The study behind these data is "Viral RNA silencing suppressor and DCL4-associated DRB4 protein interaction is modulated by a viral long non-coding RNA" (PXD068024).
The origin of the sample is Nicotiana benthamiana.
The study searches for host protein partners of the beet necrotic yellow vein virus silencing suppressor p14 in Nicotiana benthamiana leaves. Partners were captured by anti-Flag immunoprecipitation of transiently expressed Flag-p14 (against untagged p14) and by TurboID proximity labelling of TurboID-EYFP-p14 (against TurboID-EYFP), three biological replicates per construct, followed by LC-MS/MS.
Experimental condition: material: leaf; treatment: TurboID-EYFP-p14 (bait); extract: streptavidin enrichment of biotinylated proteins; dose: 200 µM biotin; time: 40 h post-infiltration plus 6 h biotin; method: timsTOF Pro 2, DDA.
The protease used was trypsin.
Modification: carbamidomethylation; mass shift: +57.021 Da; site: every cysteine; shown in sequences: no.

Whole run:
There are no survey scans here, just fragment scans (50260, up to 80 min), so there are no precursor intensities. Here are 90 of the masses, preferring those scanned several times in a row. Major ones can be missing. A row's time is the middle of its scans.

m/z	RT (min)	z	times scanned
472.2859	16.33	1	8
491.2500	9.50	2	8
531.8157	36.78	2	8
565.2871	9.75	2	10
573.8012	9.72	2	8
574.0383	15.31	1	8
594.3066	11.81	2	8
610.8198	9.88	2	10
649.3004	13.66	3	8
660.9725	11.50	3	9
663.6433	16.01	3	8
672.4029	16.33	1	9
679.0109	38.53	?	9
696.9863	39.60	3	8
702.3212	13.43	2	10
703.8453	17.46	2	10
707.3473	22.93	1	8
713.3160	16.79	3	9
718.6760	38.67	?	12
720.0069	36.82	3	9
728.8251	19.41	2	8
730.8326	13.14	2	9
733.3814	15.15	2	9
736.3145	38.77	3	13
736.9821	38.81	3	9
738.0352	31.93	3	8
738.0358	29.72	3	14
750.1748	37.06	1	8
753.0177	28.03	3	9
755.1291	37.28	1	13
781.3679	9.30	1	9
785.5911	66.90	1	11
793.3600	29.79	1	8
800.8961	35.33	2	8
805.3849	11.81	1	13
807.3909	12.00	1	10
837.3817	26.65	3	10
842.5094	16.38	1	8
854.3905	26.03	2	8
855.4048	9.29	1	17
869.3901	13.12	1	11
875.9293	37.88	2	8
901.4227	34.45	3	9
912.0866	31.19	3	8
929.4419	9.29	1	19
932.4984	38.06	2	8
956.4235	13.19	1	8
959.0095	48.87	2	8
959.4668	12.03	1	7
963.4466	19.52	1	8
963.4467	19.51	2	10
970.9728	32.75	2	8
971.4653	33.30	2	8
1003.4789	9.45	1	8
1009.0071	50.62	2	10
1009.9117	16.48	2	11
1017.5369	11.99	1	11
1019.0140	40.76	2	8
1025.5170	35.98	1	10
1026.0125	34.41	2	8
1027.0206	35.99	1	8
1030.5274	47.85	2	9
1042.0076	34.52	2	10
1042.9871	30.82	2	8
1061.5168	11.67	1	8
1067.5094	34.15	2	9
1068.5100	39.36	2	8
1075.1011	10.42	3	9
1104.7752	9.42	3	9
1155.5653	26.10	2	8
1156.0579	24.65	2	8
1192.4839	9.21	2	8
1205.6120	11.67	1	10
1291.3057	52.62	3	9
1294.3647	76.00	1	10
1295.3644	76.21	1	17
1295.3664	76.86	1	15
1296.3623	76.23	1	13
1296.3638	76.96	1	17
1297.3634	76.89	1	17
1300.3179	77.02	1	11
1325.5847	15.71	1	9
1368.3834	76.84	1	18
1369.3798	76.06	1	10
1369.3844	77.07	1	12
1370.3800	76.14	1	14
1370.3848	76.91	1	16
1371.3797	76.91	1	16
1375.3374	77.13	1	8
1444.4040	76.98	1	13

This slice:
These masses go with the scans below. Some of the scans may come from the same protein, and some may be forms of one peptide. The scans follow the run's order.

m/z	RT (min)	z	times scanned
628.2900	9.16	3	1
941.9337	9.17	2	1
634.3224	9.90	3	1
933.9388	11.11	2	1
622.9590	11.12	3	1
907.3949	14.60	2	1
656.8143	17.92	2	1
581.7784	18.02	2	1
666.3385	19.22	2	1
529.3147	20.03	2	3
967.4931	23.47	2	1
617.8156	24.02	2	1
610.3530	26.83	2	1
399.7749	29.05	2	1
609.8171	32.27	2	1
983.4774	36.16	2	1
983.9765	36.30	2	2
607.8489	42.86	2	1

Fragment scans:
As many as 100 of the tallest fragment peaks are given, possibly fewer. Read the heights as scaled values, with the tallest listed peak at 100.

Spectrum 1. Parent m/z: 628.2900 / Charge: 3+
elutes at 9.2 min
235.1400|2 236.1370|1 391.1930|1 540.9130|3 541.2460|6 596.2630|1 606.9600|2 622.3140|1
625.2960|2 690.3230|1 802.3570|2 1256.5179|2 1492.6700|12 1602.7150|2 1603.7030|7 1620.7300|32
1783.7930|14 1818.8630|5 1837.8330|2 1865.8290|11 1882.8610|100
Fragment assignments:
- y13^3+, 540.9130
- precursor-CH4SO^3+, 606.9600
- y10^2+, 625.2960
- y13-NH3^2+, 802.3570
- y12, 1492.6700
- y13-H2O, 1602.7150
- y13-NH3, 1603.7030
- y13, 1620.7300
- y14, 1783.7930
- precursor, 1882.8610
Top hit: VYQNEM(+15.99)ANNEKELER
Conf.: fairly high, 90%
Source protein: Protein CHUP1, chloroplastic (LOC104213916, A0A1U7VIU9, Nicotiana sylvestris)

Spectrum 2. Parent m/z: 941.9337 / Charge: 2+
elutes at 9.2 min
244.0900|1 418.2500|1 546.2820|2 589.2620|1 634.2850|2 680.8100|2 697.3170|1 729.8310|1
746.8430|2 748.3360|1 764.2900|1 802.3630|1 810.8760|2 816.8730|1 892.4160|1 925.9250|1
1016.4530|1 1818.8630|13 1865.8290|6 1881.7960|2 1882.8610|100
Fragment assignments:
- y4, 546.2820
- b5, 634.2850
- y11-H2O^2+, 680.8100
- y12^2+, 746.8430
- b6-NH3, 764.2900
- y13-NH3^2+, 802.3630
- y13^2+, 810.8760
- y14^2+, 892.4160
- b9-CH4SO, 1016.4530
- precursor, 1882.8610
Top hit: VYQNEM(+15.99)ANNEKELER
Conf.: fairly high, 90%
Source protein: Protein CHUP1, chloroplastic (LOC104213916, A0A1U7VIU9, Nicotiana sylvestris)

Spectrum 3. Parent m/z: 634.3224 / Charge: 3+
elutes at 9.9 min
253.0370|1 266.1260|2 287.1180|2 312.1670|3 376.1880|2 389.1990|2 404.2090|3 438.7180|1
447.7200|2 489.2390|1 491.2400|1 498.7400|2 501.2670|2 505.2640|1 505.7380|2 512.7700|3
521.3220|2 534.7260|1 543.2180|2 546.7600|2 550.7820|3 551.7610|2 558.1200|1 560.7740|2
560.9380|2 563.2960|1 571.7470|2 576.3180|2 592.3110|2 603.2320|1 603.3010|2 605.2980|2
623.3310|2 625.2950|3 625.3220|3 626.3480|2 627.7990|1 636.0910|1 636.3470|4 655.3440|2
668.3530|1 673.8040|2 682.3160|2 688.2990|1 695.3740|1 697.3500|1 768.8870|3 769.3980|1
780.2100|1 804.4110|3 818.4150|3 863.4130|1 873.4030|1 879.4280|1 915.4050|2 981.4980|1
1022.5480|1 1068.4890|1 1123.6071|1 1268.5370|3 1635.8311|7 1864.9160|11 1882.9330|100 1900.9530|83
Fragment assignments:
- b2, 266.1260
- y7-H2O^2+, 438.7180
- y7^2+, 447.7200
- b5-H2O, 491.2400
- y4, 521.3220
- b6-NH3, 605.2980
- y5, 636.3470
- b12-NH3^2+, 682.3160
- y13^2+, 768.8870
- y14^2+, 818.4150
- b8, 879.4280
- y14, 1635.8311
- precursor, 1900.9530
Top hit: QHVSGLQEKEEDAFKR
Conf.: fairly high, 90%
Source protein: Protein CHUP1, chloroplastic (LOC104213916, A0A1U7VIU9, Nicotiana sylvestris)

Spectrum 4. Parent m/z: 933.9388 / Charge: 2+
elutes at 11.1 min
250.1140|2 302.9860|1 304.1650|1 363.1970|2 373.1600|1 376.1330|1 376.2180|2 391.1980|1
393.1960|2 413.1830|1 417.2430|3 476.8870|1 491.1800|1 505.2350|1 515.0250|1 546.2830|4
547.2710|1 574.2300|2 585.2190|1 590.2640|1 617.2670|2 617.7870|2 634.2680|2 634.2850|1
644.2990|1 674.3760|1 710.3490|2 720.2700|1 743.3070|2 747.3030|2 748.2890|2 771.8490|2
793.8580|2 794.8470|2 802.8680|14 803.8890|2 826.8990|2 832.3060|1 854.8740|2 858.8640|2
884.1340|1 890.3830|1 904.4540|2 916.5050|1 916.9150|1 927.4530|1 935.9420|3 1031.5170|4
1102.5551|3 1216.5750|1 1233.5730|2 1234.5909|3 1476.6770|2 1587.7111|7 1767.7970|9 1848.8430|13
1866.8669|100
Compared with scan 2, the neutral mass is about 15.99 Da lighter. The peaks in common include scan 2's b5 and y4. Shifted by that mass, divided by the ion's charge: scan 2's y13^2+ to 802.8680.
Fragment assignments:
- y2, 304.1650
- a3, 363.1970
- b3, 391.1980
- y3, 417.2430
- b4, 505.2350
- y4, 546.2830
- b5-NH3, 617.2670
- b5, 634.2850
- y5, 674.3760
- b6-H2O, 747.3030
- b6-NH3, 748.2890
- y13-H2O^2+, 793.8580
- y13^2+, 802.8680
- y8, 1031.5170
- y9, 1102.5551
- y10-NH3, 1216.5750
- y10, 1233.5730
- y12, 1476.6770
- y13-NH3, 1587.7111
- y14, 1767.7970
- precursor, 1866.8669
Top hit: VYQNEMANNEKELER
Conf.: high, 99%
Source protein: Protein CHUP1, chloroplastic (LOC104213916, A0A1U7VIU9, Nicotiana sylvestris)

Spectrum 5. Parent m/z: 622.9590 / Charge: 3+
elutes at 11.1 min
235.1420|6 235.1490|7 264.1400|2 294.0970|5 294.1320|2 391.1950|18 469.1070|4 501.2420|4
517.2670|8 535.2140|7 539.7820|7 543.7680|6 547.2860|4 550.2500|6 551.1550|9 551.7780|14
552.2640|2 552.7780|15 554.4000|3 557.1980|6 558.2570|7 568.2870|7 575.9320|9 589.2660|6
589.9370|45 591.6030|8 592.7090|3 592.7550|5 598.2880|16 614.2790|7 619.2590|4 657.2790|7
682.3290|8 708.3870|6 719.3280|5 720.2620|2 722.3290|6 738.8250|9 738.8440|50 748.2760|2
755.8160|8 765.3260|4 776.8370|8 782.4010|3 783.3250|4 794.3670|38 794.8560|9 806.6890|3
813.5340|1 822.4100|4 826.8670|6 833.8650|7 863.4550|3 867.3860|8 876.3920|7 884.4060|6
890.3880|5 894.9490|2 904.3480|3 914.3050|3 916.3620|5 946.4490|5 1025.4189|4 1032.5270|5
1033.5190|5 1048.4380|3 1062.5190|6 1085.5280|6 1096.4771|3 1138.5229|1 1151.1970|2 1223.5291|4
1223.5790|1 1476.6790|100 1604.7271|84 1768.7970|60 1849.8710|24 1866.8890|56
Fragment assignments:
- a2, 235.1420
- b3, 391.1950
- internal YQNE, 535.2140
- y9^2+, 551.7780
- y14^3+, 589.9370
- y12^2+, 738.8440
- b6, 765.3260
- y13-NH3^2+, 794.3670
- y14^2+, 884.4060
- y9-NH3, 1085.5280
- y12, 1476.6790
- y13, 1604.7271
Top hit: VYQNEMANNEKELER
Conf.: medium, 80%
Source protein: Protein CHUP1, chloroplastic (LOC104213916, A0A1U7VIU9, Nicotiana sylvestris), if the peptide is right

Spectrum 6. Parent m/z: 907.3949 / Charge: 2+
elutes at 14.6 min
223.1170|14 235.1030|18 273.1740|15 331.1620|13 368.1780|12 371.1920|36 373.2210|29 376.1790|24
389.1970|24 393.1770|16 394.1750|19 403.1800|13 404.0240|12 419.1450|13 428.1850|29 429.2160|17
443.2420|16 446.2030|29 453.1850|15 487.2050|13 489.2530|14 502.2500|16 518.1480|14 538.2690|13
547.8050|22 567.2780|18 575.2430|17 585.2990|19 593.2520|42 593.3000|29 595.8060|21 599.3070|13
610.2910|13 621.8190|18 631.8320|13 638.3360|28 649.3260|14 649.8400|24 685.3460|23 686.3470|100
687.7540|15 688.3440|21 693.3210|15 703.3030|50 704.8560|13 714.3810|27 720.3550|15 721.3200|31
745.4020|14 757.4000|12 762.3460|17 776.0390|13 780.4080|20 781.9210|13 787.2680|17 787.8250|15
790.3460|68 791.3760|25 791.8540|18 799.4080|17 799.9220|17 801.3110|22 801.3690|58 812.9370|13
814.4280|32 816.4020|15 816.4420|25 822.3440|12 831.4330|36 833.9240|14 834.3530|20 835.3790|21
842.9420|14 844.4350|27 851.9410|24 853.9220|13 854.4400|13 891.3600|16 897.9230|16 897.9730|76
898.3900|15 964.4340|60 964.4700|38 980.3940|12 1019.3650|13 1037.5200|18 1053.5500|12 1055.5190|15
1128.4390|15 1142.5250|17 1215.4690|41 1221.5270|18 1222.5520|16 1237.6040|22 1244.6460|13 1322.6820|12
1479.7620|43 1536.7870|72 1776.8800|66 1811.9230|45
Fragment assignments:
- y3, 373.2210
- b4, 393.1770
- b5-H2O, 446.2030
- b6-H2O, 575.2430
- b6, 593.2520
- y5, 599.3070
- y6, 686.3470
- a7, 693.3210
- b7-H2O, 703.3030
- b7, 721.3200
- y14^2+, 790.3460
- y7, 801.3690
- precursor-H2O^2+, 898.3900
- y8, 964.4340
- b10, 1128.4390
- b11, 1215.4690
- y10, 1221.5270
Top hit: SFGTAEQEYDSPETPR
Conf.: high, 99%
Source protein: Protein CHUP1, chloroplastic (LOC104213916, A0A1U7VIU9, Nicotiana sylvestris)

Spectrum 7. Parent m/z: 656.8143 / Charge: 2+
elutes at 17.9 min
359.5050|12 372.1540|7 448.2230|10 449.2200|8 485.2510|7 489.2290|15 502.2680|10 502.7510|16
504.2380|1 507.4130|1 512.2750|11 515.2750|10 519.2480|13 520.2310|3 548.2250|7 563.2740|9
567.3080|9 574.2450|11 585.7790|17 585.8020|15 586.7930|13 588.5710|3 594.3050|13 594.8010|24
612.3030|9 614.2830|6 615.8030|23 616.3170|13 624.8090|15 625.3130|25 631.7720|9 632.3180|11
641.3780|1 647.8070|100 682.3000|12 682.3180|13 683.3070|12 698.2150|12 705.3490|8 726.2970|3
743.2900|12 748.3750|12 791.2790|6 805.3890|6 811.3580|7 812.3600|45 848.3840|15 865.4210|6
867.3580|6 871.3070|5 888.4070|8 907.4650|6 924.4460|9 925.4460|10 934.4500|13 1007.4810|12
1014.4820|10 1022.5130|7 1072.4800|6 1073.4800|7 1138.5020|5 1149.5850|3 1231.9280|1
Fragment assignments:
- b3-NH3, 372.1540
- y4, 448.2230
- b4-NH3, 485.2510
- b4, 502.2680
- y5, 519.2480
- b5-NH3, 614.2830
- precursor-H2O^2+, 647.8070
- y6, 682.3180
- y7, 811.3580
- b7-NH3, 848.3840
- b7, 865.4210
- y8, 924.4460
- y9-CH4SO, 1007.4810
- b10, 1138.5020
Top hit: QLM(+15.99)LEYAGSER
Conf.: high, 99%
Source protein: Protein CHUP1, chloroplastic (LOC104213916, A0A1U7VIU9, Nicotiana sylvestris)

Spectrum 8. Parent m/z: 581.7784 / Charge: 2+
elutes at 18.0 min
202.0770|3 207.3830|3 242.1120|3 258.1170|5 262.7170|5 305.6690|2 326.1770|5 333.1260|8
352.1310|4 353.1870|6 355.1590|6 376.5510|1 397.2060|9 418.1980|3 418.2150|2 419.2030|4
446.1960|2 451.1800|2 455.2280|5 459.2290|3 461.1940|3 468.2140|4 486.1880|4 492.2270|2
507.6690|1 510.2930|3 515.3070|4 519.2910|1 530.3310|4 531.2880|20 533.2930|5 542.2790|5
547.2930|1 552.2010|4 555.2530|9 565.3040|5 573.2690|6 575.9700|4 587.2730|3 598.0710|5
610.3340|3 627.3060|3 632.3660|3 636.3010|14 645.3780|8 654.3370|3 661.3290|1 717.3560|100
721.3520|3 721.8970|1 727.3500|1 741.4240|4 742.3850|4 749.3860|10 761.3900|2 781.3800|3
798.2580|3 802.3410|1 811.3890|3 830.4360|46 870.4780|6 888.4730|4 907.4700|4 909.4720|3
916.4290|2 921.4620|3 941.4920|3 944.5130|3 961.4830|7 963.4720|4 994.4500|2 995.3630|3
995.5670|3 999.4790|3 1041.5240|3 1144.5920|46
Fragment assignments:
- b3, 333.1260
- y3, 418.1980
- y4, 531.2880
- precursor-NH3^2+, 573.2690
- y6, 717.3560
- b7-H2O, 727.3500
- y7, 830.4360
- y8, 961.4830
Top hit: SNMIGEIENR
Conf.: high, 99%
Source protein: Protein CHUP1, chloroplastic (LOC104213916, A0A1U7VIU9, Nicotiana sylvestris)

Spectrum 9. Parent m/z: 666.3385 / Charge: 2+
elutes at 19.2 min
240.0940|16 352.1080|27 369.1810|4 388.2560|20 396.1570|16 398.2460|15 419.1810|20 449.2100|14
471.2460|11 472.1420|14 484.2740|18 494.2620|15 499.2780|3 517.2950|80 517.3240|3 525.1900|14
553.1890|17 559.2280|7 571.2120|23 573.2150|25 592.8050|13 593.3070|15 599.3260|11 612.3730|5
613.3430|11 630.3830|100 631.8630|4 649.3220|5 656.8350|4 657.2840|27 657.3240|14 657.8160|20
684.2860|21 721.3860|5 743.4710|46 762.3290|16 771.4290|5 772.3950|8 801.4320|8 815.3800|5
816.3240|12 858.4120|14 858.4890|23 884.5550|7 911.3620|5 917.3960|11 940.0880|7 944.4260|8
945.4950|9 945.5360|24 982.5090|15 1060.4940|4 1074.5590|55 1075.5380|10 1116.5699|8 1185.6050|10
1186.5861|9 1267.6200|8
Fragment assignments:
- b2-H2O, 240.0940
- y3, 388.2560
- internal DIIE, 471.2460
- internal IELQ, 484.2740
- y4-H2O, 499.2780
- y4, 517.2950
- y10-H2O^2+, 592.8050
- y10-NH3^2+, 593.3070
- y5-H2O, 612.3730
- y5, 630.3830
- precursor-H2O^2+, 657.3240
- precursor-NH3^2+, 657.8160
- b6-H2O, 684.2860
- y6, 743.4710
- b7, 815.3800
- y7, 858.4890
- b8, 944.4260
- y8, 945.5360
- y9, 1074.5590
- y10-NH3, 1185.6050
Top hit: EQESDIIELQK
Conf.: low, 50%
Could also be: EQESDILELQK, low, 50%
The sequence fits with Ile and with Leu.
Source protein: Protein CHUP1, chloroplastic (LOC104213916, A0A1U7VIU9, Nicotiana sylvestris)

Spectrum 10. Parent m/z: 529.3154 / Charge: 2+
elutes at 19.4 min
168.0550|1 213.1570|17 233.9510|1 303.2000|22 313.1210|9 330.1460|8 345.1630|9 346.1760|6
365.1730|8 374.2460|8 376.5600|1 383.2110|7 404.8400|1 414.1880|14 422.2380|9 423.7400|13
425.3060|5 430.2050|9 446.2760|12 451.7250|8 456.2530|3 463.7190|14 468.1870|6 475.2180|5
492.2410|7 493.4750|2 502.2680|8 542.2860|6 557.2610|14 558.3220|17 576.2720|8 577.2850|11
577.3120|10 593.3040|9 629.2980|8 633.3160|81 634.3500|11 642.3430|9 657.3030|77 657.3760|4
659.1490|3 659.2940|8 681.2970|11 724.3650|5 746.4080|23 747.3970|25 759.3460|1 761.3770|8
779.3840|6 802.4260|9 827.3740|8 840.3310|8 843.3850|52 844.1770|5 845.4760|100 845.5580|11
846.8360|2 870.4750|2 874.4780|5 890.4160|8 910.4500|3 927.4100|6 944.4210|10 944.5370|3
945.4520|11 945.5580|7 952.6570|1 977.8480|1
Fragment assignments:
- b2, 213.1570
- y3, 303.2000
- y4, 374.2460
- b4, 425.3060
- y7, 633.3160
- y8, 746.4080
- y9, 845.4760
- y10, 944.5370
Top hit: IVVIGDSAVGK
Conf.: high, 99%
Source protein: Ras-related protein RABA5b-like (LOC104214674, A0A1U7VCI2, Nicotiana sylvestris)

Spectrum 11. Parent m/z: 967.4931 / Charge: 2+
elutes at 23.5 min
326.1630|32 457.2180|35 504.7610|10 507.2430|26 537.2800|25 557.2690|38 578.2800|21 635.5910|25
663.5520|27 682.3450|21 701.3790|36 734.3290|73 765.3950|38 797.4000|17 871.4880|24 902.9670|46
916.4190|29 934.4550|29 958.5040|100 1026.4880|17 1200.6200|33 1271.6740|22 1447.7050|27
Fragment assignments:
- y6, 701.3790
- b6, 734.3290
- y8, 871.4880
- y16^2+, 902.9670
- y9, 958.5040
- y11, 1200.6200
- y12, 1271.6740
Top hit: EIYEQAIESGLPDKDVK
Conf.: fairly high, 90%
Source protein: Pre-mRNA-splicing factor SYF1 (LOC104248341, A0A1U7YLM7, Nicotiana sylvestris)

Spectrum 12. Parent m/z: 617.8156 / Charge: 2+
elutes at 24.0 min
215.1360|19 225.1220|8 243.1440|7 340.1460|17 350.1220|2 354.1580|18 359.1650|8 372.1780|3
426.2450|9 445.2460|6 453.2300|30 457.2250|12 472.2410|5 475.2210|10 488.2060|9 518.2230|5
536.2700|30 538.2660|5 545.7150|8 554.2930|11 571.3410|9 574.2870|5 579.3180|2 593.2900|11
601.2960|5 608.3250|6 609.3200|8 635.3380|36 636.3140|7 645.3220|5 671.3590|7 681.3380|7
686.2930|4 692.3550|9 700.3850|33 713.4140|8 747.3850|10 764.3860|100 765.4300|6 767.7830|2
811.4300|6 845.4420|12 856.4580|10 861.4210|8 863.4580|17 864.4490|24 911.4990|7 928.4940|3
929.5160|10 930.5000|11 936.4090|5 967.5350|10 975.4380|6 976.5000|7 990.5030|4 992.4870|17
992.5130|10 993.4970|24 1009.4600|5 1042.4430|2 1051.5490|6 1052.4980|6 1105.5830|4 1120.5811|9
Fragment assignments:
- a2, 215.1360
- b2-H2O, 225.1220
- b3, 372.1780
- b4-H2O, 453.2300
- internal VEVM(+15.99), 475.2210
- y4, 536.2700
- y5, 635.3380
- b6-H2O, 681.3380
- y6-CH4SO, 700.3850
- y6, 764.3860
- y7-H2O, 845.4420
- y7, 863.4580
- y8-CH4SO, 928.4940
- b8, 975.4380
- y8, 992.4870
- y9, 1105.5830
Top hit: ELEVEVM(+15.99)ELK
Conf.: high, 99%
Source protein: Protein CHUP1, chloroplastic (LOC104213916, A0A1U7VIU9, Nicotiana sylvestris)

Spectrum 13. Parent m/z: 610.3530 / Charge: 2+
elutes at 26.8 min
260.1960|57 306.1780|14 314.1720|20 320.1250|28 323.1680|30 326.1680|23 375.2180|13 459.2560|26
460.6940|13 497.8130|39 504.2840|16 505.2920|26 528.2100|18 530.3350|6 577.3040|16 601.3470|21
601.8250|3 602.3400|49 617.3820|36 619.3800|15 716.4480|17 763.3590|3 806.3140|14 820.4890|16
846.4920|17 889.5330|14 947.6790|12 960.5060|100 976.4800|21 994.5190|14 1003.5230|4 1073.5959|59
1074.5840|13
Fragment assignments:
- y2, 260.1960
- y3, 375.2180
- b4, 504.2840
- precursor-H2O^2+, 601.3470
- b5, 617.3820
- b6, 716.4480
- b8, 960.5060
- b9, 1073.5959
Top hit: RYALLVEDLK
Conf.: fairly high, 90%
Source protein: Glutaredoxin-dependent peroxiredoxin (LOC104248375, A0A1U7YW03, Nicotiana sylvestris)

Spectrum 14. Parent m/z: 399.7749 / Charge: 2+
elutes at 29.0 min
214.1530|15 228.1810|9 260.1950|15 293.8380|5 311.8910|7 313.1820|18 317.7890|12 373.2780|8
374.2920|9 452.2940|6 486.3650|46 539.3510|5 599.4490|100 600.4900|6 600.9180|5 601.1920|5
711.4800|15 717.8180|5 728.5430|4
Fragment assignments:
- y2, 260.1950
- b3, 313.1820
- y3, 373.2780
- y4, 486.3650
- b5, 539.3510
- y5, 599.4490
Top hit: AQLLLLK
Conf.: fairly high, 95%
Source protein: Protein CHUP1, chloroplastic (LOC104213916, A0A1U7VIU9, Nicotiana sylvestris)

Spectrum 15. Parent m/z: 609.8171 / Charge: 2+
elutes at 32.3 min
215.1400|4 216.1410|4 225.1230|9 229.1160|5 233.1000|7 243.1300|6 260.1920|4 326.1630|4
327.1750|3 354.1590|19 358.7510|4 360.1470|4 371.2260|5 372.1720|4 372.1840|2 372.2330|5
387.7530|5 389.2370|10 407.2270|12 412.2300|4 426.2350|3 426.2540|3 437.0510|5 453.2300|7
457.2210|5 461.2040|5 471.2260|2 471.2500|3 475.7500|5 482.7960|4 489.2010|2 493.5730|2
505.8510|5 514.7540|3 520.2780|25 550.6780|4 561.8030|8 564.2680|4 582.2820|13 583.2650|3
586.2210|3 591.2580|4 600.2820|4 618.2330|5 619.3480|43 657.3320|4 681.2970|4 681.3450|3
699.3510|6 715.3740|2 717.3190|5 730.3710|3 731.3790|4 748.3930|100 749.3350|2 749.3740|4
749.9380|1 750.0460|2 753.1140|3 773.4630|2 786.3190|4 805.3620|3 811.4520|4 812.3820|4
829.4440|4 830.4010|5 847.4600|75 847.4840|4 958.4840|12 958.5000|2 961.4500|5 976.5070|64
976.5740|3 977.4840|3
Compared with scan 12, the neutral mass is about 16.00 Da lighter. Shared peaks include scan 12's b3. Moved by the same mass: that scan's y4 to 520.2780, y5 to 619.3480, y6 to 748.3930, y7 to 847.4600, y8 to 976.5070.
Fragment assignments:
- a2, 215.1400
- b2-H2O, 225.1230
- internal EV, 229.1160
- b2, 243.1300
- y2, 260.1920
- b3-H2O, 354.1590
- y3-H2O, 371.2260
- b3, 372.1720
- y3, 389.2370
- b4-H2O, 453.2300
- b4, 471.2500
- internal EVME, 489.2010
- y4, 520.2780
- b5-H2O, 582.2820
- b5, 600.2820
- y5, 619.3480
- b6-H2O, 681.3450
- b6, 699.3510
- y6-H2O, 730.3710
- y6-NH3, 731.3790
- y6, 748.3930
- b7-H2O, 812.3820
- y7-H2O, 829.4440
- b7, 830.4010
- y7, 847.4600
- y8-H2O, 958.4840
- y8, 976.5070
Top hit: ELEVEVMELK
Conf.: high, 99%
Source protein: Protein CHUP1, chloroplastic (LOC104213916, A0A1U7VIU9, Nicotiana sylvestris)

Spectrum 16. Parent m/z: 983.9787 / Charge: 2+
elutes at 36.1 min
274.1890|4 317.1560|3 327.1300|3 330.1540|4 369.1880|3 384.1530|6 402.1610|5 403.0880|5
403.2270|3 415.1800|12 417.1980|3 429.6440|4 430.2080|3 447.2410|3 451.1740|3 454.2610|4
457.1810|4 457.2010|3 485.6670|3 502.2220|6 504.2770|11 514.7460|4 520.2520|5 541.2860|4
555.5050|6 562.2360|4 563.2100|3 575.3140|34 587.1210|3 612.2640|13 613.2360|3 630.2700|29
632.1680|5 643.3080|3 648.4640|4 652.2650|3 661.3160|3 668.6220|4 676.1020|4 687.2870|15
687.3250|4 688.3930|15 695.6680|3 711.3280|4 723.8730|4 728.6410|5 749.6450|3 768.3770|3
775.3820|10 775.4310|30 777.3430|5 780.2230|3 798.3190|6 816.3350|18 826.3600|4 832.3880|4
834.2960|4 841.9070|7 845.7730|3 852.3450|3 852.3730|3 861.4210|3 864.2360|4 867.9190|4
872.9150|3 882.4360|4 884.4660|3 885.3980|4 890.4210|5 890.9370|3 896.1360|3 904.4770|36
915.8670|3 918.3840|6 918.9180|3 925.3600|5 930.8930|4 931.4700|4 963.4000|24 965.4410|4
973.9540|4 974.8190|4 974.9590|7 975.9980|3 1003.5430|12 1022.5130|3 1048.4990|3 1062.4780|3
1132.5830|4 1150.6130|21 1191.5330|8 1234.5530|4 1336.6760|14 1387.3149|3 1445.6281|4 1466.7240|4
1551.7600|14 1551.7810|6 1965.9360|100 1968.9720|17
Fragment assignments:
- y2, 274.1890
- internal ESQG, 402.1610
- y3, 403.2270
- b4, 415.1800
- b5, 502.2220
- y4, 504.2770
- y5, 575.3140
- b6-H2O, 612.2640
- b6-NH3, 613.2360
- b6, 630.2700
- b7, 687.2870
- y6, 688.3930
- y13-H2O^2+, 723.8730
- y7, 775.4310
- b8-H2O, 798.3190
- b8, 816.3350
- y15-NH3^2+, 832.3880
- y8, 904.4770
- b9, 963.4000
- precursor-NH3^2+, 974.9590
- y9, 1003.5430
- b10, 1062.4780
- y10-H2O, 1132.5830
- y10, 1150.6130
- b11, 1191.5330
- y12, 1336.6760
- b14-NH3, 1445.6281
- y14, 1551.7600
- precursor, 1965.9360
Top hit: ADVESQGEFVESLATEVR isolated at M+1
Conf.: high, 99%
Source protein: Protein CHUP1, chloroplastic (LOC104213916, A0A1U7VIU9, Nicotiana sylvestris)

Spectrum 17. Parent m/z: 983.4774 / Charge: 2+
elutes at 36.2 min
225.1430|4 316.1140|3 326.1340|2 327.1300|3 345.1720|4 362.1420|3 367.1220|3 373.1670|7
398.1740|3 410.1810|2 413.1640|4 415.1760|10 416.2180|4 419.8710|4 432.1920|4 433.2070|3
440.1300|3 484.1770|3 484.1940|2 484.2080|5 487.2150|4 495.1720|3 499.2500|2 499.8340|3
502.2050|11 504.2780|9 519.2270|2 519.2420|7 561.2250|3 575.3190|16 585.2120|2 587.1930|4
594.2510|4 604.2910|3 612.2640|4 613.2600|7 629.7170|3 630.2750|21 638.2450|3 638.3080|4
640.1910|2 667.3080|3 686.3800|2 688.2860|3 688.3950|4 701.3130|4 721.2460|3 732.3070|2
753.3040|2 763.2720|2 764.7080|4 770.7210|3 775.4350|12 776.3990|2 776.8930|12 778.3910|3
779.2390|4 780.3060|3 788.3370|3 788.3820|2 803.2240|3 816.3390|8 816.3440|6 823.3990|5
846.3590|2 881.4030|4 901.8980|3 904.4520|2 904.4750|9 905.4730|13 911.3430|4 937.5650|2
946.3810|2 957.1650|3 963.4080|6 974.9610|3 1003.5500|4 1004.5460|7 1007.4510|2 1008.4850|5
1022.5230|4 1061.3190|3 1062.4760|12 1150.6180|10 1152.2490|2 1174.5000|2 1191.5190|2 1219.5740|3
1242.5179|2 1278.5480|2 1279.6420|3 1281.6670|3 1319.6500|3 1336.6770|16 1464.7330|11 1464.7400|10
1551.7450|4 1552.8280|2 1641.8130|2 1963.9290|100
Fragment assignments:
- b4, 415.1760
- internal GEFV, 433.2070
- b5-H2O, 484.2080
- y4, 504.2780
- y5, 575.3190
- b6-H2O, 612.2640
- b6, 630.2750
- y6, 688.3950
- y7, 775.4350
- y14^2+, 776.3990
- b8, 816.3390
- y8, 904.4750
- b9-NH3, 946.3810
- b9, 963.4080
- precursor-NH3^2+, 974.9610
- y9, 1003.5500
- b10, 1062.4760
- y10, 1150.6180
- b11-NH3, 1174.5000
- b11, 1191.5190
- b12, 1278.5480
- y11, 1279.6420
- y12-NH3, 1319.6500
- y12, 1336.6770
- y13, 1464.7330
- y14, 1551.7450
Top hit: ADVESQGEFVESLATEVR
Conf.: high, 99%
Source protein: Protein CHUP1, chloroplastic (LOC104213916, A0A1U7VIU9, Nicotiana sylvestris)

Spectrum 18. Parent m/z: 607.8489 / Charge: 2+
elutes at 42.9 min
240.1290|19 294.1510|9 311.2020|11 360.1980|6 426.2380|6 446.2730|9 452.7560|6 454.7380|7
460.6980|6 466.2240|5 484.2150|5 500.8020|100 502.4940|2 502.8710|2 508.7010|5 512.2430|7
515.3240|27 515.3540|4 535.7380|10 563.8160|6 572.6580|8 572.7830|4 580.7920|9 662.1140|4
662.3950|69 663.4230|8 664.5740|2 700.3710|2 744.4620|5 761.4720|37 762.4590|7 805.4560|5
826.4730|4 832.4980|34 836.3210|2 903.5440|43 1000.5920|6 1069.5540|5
Fragment assignments:
- y10^2+, 500.8020
- y5, 515.3240
- y6, 662.3950
- b7, 700.3710
- y7, 761.4720
- y8, 832.4980
- y9, 903.5440
- y10, 1000.5920
Top hit: DVPAAVFGGLIR
Conf.: high, 99%
Source protein: Pre-mRNA-splicing factor SYF1 (LOC104248341, A0A1U7YLM7, Nicotiana sylvestris)

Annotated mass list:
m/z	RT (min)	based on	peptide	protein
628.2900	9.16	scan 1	VYQNEM(+15.99)ANNEKELER	Protein CHUP1, chloroplastic (A0A1U7VIU9)
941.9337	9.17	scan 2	VYQNEM(+15.99)ANNEKELER	Protein CHUP1, chloroplastic (A0A1U7VIU9)
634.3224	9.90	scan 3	QHVSGLQEKEEDAFKR	Protein CHUP1, chloroplastic (A0A1U7VIU9)
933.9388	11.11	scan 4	VYQNEMANNEKELER	Protein CHUP1, chloroplastic (A0A1U7VIU9)
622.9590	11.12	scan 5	VYQNEMANNEKELER (uncertain)	Protein CHUP1, chloroplastic (A0A1U7VIU9), if the peptide is right
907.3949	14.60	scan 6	SFGTAEQEYDSPETPR	Protein CHUP1, chloroplastic (A0A1U7VIU9)
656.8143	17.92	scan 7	QLM(+15.99)LEYAGSER	Protein CHUP1, chloroplastic (A0A1U7VIU9)
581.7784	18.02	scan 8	SNMIGEIENR	Protein CHUP1, chloroplastic (A0A1U7VIU9)
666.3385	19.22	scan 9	EQESDIIELQK (I or L uncertain)	Protein CHUP1, chloroplastic (A0A1U7VIU9)
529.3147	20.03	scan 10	IVVIGDSAVGK	Ras-related protein RABA5b-like (A0A1U7VCI2)
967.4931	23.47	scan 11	EIYEQAIESGLPDKDVK	Pre-mRNA-splicing factor SYF1 (A0A1U7YLM7)
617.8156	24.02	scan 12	ELEVEVM(+15.99)ELK	Protein CHUP1, chloroplastic (A0A1U7VIU9)
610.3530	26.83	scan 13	RYALLVEDLK	Glutaredoxin-dependent peroxiredoxin (A0A1U7YW03)
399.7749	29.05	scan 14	AQLLLLK	Protein CHUP1, chloroplastic (A0A1U7VIU9)
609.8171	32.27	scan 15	ELEVEVMELK	Protein CHUP1, chloroplastic (A0A1U7VIU9)
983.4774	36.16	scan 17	ADVESQGEFVESLATEVR	Protein CHUP1, chloroplastic (A0A1U7VIU9)
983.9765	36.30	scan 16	ADVESQGEFVESLATEVR isolated at M+1	Protein CHUP1, chloroplastic (A0A1U7VIU9)
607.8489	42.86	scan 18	DVPAAVFGGLIR	Pre-mRNA-splicing factor SYF1 (A0A1U7YLM7)

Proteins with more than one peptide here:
- Scans 1, 2, 3, 4, 6, 7, 8, 9, 12, 14, 15, 16 and 17: 9 peptides of Protein CHUP1, chloroplastic (LOC104213916, A0A1U7VIU9, Nicotiana sylvestris). These scans cover residues 122-136, 163-173, 236-258, 271-280, 394-404, 505-520, 752-761 and 770-787 of its 989 residues. Scan 5 may belong here too.
- Scans 11 and 18: 2 peptides of Pre-mRNA-splicing factor SYF1 (LOC104248341, A0A1U7YLM7, Nicotiana sylvestris). These scans cover residues 680-696 and 867-878 of its 914 residues.